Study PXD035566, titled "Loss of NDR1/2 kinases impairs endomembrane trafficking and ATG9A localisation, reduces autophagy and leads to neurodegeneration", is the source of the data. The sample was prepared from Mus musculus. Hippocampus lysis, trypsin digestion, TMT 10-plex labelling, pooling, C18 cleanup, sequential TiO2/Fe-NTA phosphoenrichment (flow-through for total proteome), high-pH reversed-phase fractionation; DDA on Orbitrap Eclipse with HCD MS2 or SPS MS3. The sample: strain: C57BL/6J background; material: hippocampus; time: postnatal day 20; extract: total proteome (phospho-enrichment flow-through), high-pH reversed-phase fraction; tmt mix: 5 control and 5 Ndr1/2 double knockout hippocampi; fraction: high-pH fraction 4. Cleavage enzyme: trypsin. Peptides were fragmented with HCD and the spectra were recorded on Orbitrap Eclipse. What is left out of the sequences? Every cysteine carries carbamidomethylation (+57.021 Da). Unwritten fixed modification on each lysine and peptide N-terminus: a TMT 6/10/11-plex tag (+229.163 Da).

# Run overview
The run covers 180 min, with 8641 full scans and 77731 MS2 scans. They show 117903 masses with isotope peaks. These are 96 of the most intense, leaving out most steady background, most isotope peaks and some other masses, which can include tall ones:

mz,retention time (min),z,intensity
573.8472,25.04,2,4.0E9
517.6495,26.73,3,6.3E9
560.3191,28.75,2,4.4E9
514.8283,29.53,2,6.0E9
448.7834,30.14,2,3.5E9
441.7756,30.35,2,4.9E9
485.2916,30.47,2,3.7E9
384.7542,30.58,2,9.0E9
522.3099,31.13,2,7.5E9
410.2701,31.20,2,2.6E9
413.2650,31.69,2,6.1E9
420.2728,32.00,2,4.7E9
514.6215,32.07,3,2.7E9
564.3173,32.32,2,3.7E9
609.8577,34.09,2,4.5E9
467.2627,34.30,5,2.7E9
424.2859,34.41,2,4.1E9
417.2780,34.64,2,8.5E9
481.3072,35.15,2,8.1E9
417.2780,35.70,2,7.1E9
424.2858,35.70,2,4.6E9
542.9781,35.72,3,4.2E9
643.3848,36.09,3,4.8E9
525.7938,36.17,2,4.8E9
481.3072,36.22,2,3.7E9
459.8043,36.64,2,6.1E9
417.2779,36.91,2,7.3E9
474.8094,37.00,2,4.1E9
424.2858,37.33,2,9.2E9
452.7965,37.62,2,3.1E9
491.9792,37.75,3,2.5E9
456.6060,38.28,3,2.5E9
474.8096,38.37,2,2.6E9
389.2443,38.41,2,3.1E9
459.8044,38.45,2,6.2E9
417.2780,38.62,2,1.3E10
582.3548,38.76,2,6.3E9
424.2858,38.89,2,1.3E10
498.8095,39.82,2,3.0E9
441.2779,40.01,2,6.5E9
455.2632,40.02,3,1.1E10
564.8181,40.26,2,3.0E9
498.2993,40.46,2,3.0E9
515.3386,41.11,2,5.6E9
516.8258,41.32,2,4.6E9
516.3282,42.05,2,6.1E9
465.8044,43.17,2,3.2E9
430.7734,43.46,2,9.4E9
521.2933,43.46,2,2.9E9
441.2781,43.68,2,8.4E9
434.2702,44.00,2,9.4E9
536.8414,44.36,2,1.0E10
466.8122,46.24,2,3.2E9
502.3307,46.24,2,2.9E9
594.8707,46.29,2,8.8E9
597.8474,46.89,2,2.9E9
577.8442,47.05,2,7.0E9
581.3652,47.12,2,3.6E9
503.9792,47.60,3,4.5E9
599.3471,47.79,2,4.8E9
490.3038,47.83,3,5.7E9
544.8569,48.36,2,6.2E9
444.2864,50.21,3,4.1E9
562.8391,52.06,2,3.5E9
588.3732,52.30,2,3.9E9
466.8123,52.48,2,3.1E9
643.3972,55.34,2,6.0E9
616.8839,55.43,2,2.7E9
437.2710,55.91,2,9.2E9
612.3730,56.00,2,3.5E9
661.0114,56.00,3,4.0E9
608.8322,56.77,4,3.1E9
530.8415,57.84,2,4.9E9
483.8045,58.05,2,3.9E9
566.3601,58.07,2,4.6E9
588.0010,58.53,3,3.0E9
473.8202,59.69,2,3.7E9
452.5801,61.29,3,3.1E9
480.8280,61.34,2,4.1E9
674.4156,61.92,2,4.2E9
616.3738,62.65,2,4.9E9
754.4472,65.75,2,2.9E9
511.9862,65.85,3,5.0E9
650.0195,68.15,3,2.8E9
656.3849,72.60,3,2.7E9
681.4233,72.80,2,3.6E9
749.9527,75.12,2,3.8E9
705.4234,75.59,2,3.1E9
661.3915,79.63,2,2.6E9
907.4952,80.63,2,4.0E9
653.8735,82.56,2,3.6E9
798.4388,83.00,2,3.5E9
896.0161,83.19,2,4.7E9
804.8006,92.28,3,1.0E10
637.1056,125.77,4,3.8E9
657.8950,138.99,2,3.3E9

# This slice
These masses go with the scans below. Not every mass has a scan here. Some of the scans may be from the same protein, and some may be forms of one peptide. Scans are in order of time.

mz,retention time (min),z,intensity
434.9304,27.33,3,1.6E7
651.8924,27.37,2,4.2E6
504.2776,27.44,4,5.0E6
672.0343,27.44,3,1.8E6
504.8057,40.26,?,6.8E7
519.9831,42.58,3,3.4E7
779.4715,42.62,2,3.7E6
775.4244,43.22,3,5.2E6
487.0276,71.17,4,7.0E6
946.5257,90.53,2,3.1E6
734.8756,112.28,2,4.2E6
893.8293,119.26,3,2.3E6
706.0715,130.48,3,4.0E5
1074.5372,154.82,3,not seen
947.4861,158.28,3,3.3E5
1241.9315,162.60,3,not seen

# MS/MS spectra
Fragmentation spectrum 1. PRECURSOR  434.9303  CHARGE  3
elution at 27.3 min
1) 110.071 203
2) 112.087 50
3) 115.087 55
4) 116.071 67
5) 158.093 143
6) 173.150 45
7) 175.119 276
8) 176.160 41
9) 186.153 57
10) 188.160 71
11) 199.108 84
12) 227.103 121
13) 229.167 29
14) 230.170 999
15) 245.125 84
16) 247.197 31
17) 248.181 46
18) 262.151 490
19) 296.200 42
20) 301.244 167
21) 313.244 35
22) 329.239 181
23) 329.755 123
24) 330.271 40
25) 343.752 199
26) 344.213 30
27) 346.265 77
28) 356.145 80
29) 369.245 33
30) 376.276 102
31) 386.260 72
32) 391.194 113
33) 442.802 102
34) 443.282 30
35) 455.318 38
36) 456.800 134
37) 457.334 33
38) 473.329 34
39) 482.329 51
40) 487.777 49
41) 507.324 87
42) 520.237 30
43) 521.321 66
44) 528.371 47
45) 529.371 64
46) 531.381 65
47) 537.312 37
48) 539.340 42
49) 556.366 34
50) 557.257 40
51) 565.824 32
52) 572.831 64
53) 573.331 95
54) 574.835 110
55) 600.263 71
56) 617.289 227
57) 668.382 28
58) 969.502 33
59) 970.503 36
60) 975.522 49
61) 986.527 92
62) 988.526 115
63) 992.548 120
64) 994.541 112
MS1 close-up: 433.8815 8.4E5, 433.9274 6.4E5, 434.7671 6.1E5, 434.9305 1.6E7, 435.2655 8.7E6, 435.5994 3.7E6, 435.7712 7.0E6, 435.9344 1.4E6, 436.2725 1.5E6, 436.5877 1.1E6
Shortlist:
* VKPEESR (0.99)
From: Traf2 and NCK-interacting protein kinase (Tnik, P83510)
Fragment annotation: 112.087 [imm R-NH3] | 158.093 [y1-NH3+] | 175.119 [y1+] | 230.170 [cleaved tag] | 245.125 [y2-NH3+] | 262.151 [y2+] | 301.244 [a1+] | 329.239 [b1+] | 343.752 [b2++] | 356.145 [PEE internal] | 391.194 [y3+] | 456.800 [b4++] | 487.777 [y6++] | 520.237 [y4+] | 521.321 [b5++] | 600.263 [y5-NH3+] | 617.289 [y5+]

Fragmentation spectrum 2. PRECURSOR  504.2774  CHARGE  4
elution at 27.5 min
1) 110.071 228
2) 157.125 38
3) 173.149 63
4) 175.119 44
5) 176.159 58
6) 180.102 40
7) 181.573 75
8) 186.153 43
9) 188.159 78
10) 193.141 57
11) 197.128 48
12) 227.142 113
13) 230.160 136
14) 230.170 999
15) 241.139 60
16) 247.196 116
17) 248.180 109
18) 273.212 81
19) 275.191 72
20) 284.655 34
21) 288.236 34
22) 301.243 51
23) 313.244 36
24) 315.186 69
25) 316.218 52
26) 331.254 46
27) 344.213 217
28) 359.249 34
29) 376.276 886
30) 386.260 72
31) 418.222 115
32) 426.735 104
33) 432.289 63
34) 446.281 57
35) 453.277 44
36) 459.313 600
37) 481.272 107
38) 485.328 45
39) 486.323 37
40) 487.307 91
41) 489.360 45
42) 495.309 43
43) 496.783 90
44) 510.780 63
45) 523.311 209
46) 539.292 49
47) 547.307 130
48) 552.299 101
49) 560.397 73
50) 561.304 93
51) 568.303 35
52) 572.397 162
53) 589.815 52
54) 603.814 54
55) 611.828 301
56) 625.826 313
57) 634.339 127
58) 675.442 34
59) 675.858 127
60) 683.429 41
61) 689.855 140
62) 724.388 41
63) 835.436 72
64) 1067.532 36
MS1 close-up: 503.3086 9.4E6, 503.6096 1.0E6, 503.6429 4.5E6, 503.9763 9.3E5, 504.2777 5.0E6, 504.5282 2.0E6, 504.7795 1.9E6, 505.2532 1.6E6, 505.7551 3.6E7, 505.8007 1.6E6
Shortlist:
* NHSQRPATEQLM(ox)K (0.99)
From: Traf2 and NCK-interacting protein kinase (Tnik, P83510)
Fragment annotation: 110.071 [imm H] | 230.170 [cleaved tag] | 241.139 [b2++] | 284.655 [b3++] | 316.218 [a1+] | 344.213 [b1+] | 359.249 [y1-NH3+] | 376.276 [y1+] | 418.222 [b5-NH3++] | 426.735 [b5++] | 453.277 [a2+] | 459.313 [y2-CH4SO+] | 481.272 [b2+] | 510.780 [b7++] | 523.311 [y2+] | 552.299 [b8-H2O++] | 561.304 [b8++] | 568.303 [b3+] | 572.397 [y3-CH4SO+] | 625.826 [b9++] | 689.855 [b10++] | 835.436 [b5-NH3+]

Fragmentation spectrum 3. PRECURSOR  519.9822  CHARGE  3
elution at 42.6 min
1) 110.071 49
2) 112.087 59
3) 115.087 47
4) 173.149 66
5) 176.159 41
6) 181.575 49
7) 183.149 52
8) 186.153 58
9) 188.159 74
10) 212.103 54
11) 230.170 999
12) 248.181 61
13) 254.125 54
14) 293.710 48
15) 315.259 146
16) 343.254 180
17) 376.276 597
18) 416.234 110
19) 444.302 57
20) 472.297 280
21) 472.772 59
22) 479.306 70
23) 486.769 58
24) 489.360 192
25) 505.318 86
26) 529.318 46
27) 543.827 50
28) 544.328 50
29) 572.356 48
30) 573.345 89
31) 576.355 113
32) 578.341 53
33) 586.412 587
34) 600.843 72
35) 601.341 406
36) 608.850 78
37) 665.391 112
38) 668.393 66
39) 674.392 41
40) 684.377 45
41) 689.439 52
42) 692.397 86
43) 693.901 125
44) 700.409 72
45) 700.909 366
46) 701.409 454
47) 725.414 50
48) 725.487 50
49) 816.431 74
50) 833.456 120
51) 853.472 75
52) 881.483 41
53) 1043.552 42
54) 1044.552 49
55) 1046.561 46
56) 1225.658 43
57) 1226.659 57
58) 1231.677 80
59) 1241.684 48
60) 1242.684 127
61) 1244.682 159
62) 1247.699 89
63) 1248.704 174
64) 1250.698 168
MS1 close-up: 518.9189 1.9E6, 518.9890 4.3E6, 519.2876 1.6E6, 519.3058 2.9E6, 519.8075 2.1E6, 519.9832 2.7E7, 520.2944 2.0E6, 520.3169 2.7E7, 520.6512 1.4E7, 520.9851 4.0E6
Shortlist:
* IEETNRPLK (0.99)
From: Traf2 and NCK-interacting protein kinase (Tnik, P83510)
Fragment annotation: 112.087 [imm R-NH3] | 230.170 [cleaved tag] | 293.710 [y3++] | 315.259 [a1+] | 343.254 [b1+] | 376.276 [y1+] | 444.302 [a2+] | 472.297 [b2+] | 479.306 [y6++] | 486.769 [b6++] | 489.360 [y2+] | 543.827 [y7++] | 544.328 [y7++ M+1] | 573.345 [a3+] | 586.412 [y3+] | 601.341 [b3+] | 684.377 [b4-H2O+] | 725.487 [y4-NH3+] | 816.431 [b5+]

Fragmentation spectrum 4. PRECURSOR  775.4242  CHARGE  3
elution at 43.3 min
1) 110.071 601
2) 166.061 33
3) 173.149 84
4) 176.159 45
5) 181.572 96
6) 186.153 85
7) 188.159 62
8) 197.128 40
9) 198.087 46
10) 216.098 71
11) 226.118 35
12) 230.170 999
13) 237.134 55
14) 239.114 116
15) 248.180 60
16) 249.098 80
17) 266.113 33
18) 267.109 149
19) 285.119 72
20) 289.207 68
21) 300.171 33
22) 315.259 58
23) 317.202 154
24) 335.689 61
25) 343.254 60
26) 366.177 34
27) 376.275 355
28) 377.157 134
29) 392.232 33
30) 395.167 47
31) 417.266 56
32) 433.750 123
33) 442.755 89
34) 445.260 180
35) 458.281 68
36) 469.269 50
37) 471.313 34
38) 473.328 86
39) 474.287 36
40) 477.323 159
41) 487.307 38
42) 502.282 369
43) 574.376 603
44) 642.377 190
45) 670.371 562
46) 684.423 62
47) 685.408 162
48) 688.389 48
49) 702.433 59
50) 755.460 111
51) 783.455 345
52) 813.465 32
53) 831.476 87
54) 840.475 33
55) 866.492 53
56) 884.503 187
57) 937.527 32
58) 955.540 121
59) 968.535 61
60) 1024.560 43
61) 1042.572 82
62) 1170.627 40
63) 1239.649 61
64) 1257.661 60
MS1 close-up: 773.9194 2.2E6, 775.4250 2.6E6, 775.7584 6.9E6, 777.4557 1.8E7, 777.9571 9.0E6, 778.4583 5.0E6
Shortlist:
* SQGPALTASQSVHEQPTK (0.99)
From: Traf2 and NCK-interacting protein kinase (Tnik, P83510)
Fragment annotation: 110.071 [imm H] | 198.087 [SQ-H2O internal] | 216.098 [SQ internal] | 226.118 [QP internal] | 230.170 [cleaved tag] | 237.134 [VH internal] | 239.114 [HE-CO internal] | 249.098 [HE-H2O internal] | 267.109 [HE internal] | 289.207 [a1+] | 317.202 [b1+] | 366.177 [VHE internal] | 376.275 [y1+] | 377.157 [HEQ-H2O internal] | 395.167 [HEQ internal] | 417.266 [a2+] | 445.260 [b2+] | 474.287 [a3+] | 477.323 [y2+] | 502.282 [b3+] | 574.376 [y3+] | 642.377 [a5+] | 670.371 [b5+] | 684.423 [y4-H2O+] | 685.408 [y4-NH3+] | 702.433 [y4+] | 755.460 [a6+] | 783.455 [b6+] | 813.465 [y5-H2O+] | 831.476 [y5+] | 866.492 [b7-H2O+] | 884.503 [b7+] | 937.527 [b8-H2O+] | 955.540 [b8+] | 968.535 [y6+] | 1024.560 [b9-H2O+] | 1042.572 [b9+] | 1170.627 [b10+] | 1239.649 [b11-H2O+] | 1257.661 [b11+]

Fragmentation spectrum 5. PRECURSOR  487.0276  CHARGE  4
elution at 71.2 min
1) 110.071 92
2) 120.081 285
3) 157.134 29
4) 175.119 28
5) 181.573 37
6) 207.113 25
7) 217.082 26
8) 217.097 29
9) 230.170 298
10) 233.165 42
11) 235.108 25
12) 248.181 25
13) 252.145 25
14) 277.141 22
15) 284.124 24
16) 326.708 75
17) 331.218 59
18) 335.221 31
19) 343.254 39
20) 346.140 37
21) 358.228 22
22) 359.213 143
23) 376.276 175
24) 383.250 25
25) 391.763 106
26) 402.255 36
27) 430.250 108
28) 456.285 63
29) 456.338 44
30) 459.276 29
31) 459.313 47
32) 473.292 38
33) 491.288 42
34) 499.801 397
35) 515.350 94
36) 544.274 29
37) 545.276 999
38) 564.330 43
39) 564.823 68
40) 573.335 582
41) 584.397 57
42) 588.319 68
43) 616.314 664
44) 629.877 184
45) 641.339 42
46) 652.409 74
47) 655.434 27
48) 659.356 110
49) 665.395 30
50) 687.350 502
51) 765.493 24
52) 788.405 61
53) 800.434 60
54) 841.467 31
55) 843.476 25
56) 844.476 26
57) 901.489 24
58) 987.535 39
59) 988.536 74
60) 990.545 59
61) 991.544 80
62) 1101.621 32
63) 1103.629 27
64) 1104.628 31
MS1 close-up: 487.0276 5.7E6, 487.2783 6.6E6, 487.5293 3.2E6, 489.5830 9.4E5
Shortlist:
* EADAALFSELHRK (0.99)
From: Gamma-tubulin complex component 3 (Tubgcp3, P58854)
Fragment annotation: 110.071 [imm H] | 120.081 [imm F] | 207.113 [FS-CO internal] | 217.082 [SE internal] | 217.097 [FS-H2O internal] | 230.170 [cleaved tag] | 235.108 [FS internal] | 326.708 [y3-NH3++] | 331.218 [a1+] | 335.221 [y3++] | 359.213 [b1+] | 376.276 [y1+] | 383.250 [y4-NH3++] | 391.763 [y4++] | 402.255 [a2+] | 430.250 [b2+] | 456.285 [y5++] | 491.288 [y6-NH3++] | 499.801 [y6++] | 515.350 [y2-NH3+] | 545.276 [b3+] | 564.330 [y7-H2O++] | 564.823 [y7-NH3++] | 573.335 [y7++] | 588.319 [a4+] | 616.314 [b4+] | 629.877 [y8++] | 652.409 [y3-NH3+] | 659.356 [a5+] | 665.395 [y9++] | 687.350 [b5+] | 765.493 [y4-NH3+] | 800.434 [b6+]

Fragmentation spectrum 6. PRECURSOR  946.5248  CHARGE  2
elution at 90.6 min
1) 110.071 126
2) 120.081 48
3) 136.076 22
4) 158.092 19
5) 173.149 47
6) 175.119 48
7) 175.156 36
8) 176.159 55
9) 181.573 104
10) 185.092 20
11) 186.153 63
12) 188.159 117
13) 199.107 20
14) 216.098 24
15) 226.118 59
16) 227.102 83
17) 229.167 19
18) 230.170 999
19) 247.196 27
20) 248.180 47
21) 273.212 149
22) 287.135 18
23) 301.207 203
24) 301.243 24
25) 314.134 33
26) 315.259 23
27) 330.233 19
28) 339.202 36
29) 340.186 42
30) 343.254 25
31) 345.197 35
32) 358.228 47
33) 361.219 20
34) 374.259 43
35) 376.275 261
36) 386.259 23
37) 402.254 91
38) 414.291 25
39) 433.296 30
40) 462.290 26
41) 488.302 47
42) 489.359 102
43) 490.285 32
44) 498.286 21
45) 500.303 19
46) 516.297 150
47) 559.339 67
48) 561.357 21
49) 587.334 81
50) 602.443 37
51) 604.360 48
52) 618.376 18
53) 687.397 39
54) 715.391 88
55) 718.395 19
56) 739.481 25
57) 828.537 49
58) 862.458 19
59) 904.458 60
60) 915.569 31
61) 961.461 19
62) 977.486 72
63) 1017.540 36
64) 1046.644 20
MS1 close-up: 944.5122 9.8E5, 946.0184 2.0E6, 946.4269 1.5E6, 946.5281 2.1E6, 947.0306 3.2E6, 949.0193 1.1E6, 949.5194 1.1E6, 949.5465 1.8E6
Shortlist:
* ATNAQFDSPEILK (0.99)
From: Gamma-tubulin complex component 3 (Tubgcp3, P58854)
Fragment annotation: 120.081 [imm F] | 230.170 [cleaved tag] | 273.212 [a1+] | 287.135 [TNA internal] | 301.207 [b1+] | 314.134 [SPE internal] | 340.186 [PEI internal] | 374.259 [a2+] | 376.275 [y1+] | 402.254 [b2+] | 488.302 [a3+] | 489.359 [y2+] | 498.286 [b3-H2O+] | 516.297 [b3+] | 559.339 [a4+] | 587.334 [b4+] | 602.443 [y3+] | 687.397 [a5+] | 715.391 [b5+] | 828.537 [y5+] | 862.458 [b6+] | 915.569 [y6+] | 977.486 [b7+]

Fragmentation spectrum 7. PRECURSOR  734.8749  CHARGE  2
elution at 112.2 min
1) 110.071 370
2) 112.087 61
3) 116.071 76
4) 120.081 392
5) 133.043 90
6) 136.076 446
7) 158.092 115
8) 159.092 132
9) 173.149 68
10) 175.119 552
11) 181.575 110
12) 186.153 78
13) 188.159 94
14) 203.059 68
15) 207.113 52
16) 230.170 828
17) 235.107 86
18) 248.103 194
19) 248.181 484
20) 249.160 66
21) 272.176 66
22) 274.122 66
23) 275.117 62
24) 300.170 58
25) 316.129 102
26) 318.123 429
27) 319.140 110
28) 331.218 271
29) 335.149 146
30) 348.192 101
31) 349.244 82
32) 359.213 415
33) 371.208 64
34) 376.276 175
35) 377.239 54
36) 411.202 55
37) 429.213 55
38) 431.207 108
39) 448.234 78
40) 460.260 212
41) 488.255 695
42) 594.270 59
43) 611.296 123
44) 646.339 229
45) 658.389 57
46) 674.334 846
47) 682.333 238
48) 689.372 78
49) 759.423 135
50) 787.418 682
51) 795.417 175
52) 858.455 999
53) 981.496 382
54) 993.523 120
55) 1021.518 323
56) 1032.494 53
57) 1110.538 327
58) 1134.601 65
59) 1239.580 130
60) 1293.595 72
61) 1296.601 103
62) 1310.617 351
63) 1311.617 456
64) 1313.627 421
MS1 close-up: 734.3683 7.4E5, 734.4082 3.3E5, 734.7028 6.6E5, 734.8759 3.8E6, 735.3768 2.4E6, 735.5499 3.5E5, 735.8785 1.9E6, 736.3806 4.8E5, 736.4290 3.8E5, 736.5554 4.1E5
Shortlist:
* EEWIAYICR (0.99)
From: Traf2 and NCK-interacting protein kinase (Tnik, P83510)
Fragment annotation: 112.087 [imm R-NH3] | 133.043 [imm C(cam)] | 136.076 [imm Y] | 158.092 [y1-NH3+] | 159.092 [imm W] | 175.119 [y1+] | 207.113 [AY-CO internal] | 230.170 [cleaved tag] | 235.107 [AY internal] | 272.176 [WI-CO internal] | 274.122 [IC internal] | 300.170 [WI internal] | 316.129 [EW internal] | 318.123 [y2-NH3+] | 331.218 [a1+] | 335.149 [y2+] | 348.192 [IAY internal] | 359.213 [b1+] | 371.208 [WIA internal] | 411.202 [EWI-H2O internal] | 429.213 [EWI internal] | 431.207 [y3-NH3+] | 448.234 [y3+] | 460.260 [a2+] | 488.255 [b2+] | 594.270 [y4-NH3+] | 611.296 [y4+] | 646.339 [a3+] | 674.334 [b3+] | 682.333 [y5+] | 759.423 [a4+] | 787.418 [b4+] | 795.417 [y6+] | 858.455 [b5+] | 981.496 [y7+] | 993.523 [a6+] | 1021.518 [b6+] | 1110.538 [y8+] | 1134.601 [b7+]

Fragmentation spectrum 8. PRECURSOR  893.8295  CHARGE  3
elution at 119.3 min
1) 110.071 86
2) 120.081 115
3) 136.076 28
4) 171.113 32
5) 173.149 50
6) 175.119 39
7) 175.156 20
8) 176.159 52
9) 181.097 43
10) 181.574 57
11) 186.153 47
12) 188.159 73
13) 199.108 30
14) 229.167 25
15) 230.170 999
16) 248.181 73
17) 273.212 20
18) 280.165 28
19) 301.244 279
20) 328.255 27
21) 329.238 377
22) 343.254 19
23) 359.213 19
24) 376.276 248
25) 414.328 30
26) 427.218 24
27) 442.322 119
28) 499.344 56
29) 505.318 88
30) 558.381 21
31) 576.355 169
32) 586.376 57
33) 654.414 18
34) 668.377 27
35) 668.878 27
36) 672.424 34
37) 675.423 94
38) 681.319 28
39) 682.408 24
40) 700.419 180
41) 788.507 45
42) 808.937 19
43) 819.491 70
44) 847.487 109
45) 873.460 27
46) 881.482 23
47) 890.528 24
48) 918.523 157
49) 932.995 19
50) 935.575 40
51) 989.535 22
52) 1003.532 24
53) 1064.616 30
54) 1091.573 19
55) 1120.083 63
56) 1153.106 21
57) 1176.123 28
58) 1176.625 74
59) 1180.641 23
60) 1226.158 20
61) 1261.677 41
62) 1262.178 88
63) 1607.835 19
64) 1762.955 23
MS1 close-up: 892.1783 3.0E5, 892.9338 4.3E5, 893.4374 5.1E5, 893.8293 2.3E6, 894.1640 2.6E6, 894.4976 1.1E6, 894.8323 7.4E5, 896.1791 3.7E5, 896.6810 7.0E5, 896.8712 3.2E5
Shortlist:
* VIGSNFAPTVERDEFLVAEK (0.99)
From: Gamma-tubulin complex component 3 (Tubgcp3, P58854)
Fragment annotation: 120.081 [imm F] | 171.113 [IG internal] | 181.097 [PT-H2O internal] | 199.108 [PT internal] | 230.170 [cleaved tag] | 280.165 [y3-NH3++] | 301.244 [a1+] | 329.238 [b1+] | 376.276 [y1+] | 414.328 [a2+] | 427.218 [PTVE internal] | 442.322 [b2+] | 499.344 [b3+] | 505.318 [y2+] | 558.381 [a4+] | 576.355 [y3+] | 586.376 [b4+] | 668.377 [y9++] | 668.878 [y9++ M+1] | 672.424 [a5+] | 675.423 [y4+] | 682.408 [b5-H2O+] | 700.419 [b5+] | 788.507 [y5+] | 819.491 [a6+] | 847.487 [b6+] | 881.482 [y13++] | 890.528 [a7+] | 918.523 [b7+] | 935.575 [y6+] | 1064.616 [y7+] | 1176.123 [y19++] | 1176.625 [y19++ M+1]

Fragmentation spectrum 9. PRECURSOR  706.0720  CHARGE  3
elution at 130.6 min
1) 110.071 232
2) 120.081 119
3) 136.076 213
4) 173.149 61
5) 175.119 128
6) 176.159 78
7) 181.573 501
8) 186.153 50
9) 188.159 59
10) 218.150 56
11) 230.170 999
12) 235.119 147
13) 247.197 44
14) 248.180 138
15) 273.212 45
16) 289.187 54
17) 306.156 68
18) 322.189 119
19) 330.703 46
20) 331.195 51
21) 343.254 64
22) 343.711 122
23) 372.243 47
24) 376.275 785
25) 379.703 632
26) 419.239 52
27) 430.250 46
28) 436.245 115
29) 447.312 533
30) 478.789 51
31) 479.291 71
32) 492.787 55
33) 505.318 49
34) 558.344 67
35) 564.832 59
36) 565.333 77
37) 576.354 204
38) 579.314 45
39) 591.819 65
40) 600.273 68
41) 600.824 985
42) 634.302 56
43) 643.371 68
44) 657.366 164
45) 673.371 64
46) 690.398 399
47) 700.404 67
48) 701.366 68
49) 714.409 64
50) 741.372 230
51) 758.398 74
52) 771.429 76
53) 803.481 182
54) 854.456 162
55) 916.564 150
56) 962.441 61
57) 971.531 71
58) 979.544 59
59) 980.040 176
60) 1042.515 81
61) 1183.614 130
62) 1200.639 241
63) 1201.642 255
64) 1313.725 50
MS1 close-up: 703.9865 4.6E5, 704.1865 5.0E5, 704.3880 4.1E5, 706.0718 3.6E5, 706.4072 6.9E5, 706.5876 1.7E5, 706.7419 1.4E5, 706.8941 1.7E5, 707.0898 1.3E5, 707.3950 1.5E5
Shortlist: unknown

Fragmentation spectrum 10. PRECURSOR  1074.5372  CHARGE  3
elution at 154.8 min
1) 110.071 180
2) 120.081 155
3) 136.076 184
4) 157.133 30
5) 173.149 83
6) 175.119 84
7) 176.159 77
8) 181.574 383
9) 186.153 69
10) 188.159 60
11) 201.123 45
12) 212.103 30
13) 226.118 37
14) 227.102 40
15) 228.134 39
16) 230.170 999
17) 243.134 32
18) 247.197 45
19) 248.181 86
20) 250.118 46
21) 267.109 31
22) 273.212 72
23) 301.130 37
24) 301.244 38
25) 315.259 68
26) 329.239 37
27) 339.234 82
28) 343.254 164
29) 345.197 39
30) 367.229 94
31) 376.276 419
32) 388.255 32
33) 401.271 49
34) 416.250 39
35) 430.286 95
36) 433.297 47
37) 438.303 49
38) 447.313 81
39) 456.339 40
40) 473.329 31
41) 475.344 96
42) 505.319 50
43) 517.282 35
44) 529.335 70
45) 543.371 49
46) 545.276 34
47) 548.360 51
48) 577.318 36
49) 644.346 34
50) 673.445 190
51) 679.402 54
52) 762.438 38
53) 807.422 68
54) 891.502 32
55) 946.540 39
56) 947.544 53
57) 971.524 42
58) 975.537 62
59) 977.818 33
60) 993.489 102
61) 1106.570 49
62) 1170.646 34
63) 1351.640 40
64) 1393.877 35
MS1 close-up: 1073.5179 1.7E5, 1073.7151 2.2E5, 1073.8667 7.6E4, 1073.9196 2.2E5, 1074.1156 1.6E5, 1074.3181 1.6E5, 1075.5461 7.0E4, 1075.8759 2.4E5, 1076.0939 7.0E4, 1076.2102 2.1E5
Shortlist:
* WIYDGELEDTYHEFFVASDPTVK via the M+2 peak (0.90)
From: Gamma-tubulin complex component 3 (Tubgcp3, P58854)
Fragment annotation: 110.071 [imm H] | 120.081 [imm F] | 136.076 [imm Y] | 230.170 [cleaved tag] | 376.276 [y1+] | 388.255 [a1+] | 416.250 [b1+] | 475.344 [y2+] | 529.335 [b2+] | 673.445 [y4+] | 807.422 [b4+] | 946.540 [y7+] | 947.544 [y7+ M+1] | 993.489 [b6+] | 1106.570 [b7+]

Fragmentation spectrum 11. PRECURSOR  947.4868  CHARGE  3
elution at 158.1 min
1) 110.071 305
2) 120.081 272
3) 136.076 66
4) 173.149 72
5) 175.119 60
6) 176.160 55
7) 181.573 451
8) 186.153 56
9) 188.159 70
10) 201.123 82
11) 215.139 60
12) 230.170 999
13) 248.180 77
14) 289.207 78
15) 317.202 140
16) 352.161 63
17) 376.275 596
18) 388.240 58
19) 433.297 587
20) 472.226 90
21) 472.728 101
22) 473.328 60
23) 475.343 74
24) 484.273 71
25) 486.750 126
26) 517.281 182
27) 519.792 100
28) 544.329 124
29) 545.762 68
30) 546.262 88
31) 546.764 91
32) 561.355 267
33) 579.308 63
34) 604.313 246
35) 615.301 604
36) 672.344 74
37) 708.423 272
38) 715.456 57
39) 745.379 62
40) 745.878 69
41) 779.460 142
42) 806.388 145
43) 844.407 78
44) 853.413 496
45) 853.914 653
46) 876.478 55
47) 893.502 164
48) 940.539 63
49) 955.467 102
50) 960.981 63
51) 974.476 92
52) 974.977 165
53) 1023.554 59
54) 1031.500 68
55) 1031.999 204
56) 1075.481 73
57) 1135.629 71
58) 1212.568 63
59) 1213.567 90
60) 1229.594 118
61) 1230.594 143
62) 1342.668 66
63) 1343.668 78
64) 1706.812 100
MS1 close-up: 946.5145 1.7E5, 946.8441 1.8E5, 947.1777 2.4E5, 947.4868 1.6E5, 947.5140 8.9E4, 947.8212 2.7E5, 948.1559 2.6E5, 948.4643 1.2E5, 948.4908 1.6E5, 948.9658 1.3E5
Shortlist:
* SAESPRDAADLFTDLENAFQGK (0.99)
From: Gamma-tubulin complex component 3 (Tubgcp3, P58854)
Fragment annotation: 120.081 [imm F] | 230.170 [cleaved tag] | 289.207 [a1+] | 317.202 [b1+] | 376.275 [y1+] | 388.240 [b2+] | 433.297 [y2+] | 486.750 [b7++] | 517.281 [b3+] | 544.329 [y3-NH3+] | 561.355 [y3+] | 604.313 [b4+] | 615.301 [b10++] | 708.423 [y4+] | 745.379 [b12++] | 745.878 [b12++ M+1] | 779.460 [y5+] | 844.407 [b14-H2O++] | 853.413 [b14++] | 853.914 [b14++ M+1] | 876.478 [y6-NH3+] | 893.502 [y6+] | 955.467 [b7-NH3+] | 974.476 [b16++] | 974.977 [b16++ M+1] | 1031.500 [b17++] | 1135.629 [y8+] | 1212.568 [b10-NH3+] | 1213.567 [b10-NH3+ M+1] | 1229.594 [b10+] | 1230.594 [b10+ M+1] | 1342.668 [b11+] | 1343.668 [b11+ M+1]

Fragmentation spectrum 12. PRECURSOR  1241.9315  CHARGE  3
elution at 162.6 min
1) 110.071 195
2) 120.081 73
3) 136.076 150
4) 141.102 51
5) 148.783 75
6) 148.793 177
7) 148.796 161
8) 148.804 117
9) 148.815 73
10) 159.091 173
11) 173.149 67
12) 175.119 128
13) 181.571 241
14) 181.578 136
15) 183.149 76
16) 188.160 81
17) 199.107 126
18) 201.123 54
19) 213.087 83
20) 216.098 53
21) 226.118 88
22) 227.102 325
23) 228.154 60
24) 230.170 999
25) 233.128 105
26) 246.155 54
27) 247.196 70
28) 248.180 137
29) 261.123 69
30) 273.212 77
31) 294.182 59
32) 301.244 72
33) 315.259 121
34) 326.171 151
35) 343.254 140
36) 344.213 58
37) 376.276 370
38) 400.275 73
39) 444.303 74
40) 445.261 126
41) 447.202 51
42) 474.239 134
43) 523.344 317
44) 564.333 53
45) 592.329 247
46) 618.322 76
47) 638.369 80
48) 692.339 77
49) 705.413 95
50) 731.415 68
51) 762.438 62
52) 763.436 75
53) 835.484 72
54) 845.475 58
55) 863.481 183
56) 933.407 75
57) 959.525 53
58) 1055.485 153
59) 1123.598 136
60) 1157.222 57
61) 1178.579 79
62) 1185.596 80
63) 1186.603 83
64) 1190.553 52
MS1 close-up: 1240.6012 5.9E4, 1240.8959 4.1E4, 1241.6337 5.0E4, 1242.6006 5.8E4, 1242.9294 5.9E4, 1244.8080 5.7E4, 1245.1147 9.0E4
Shortlist:
* NTFIGTPYWMAPEVIACDENPDATYDFK (0.90)
From: Traf2 and NCK-interacting protein kinase (Tnik, P83510)
Fragment annotation: 120.081 [imm F] | 136.076 [imm Y] | 159.091 [imm W] | 230.170 [cleaved tag] | 326.171 [PEV internal] | 344.213 [b1+] | 376.276 [y1+] | 445.261 [b2+] | 447.202 [PYW internal] | 523.344 [y2+] | 564.333 [a3+] | 592.329 [b3+] | 638.369 [y3+] | 705.413 [b4+] | 762.438 [b5+] | 835.484 [a6+] | 845.475 [b6-H2O+] | 863.481 [b6+] | 1123.598 [b8+] | 1185.596 [y8+] | 1186.603 [y8+ M+1]

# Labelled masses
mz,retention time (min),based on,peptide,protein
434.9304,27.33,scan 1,VKPEESR,Tnik
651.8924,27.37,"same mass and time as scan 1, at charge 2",VKPEESR,Tnik
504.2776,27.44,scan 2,NHSQRPATEQLM(ox)K,Tnik
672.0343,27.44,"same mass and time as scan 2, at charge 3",NHSQRPATEQLM(ox)K,Tnik
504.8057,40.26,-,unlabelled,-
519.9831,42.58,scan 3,IEETNRPLK,Tnik
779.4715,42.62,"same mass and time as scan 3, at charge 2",IEETNRPLK,Tnik
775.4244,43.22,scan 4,SQGPALTASQSVHEQPTK,Tnik
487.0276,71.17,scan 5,EADAALFSELHRK,Tubgcp3
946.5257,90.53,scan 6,ATNAQFDSPEILK,Tubgcp3
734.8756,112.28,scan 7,EEWIAYICR,Tnik
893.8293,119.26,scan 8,VIGSNFAPTVERDEFLVAEK,Tubgcp3
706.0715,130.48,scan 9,unlabelled,-
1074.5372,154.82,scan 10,WIYDGELEDTYHEFFVASDPTVK via the M+2 peak,Tubgcp3
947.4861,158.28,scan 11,SAESPRDAADLFTDLENAFQGK,Tubgcp3
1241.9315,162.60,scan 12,NTFIGTPYWMAPEVIACDENPDATYDFK,Tnik

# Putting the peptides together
- Scans 1, 2, 3, 4, 7 and 12: 6 peptides of Traf2 and NCK-interacting protein kinase (Tnik, P83510). These scans cover residues 127-135, 186-213, 273-285, 571-588, 750-756 and 779-787 of its 1323 residues.
- Scans 5, 6, 8, 10 and 11: 5 peptides of Gamma-tubulin complex component 3 (Tubgcp3, P58854). These scans cover residues 38-57, 68-80, 431-453, 510-531 and 605-617 of its 905 residues.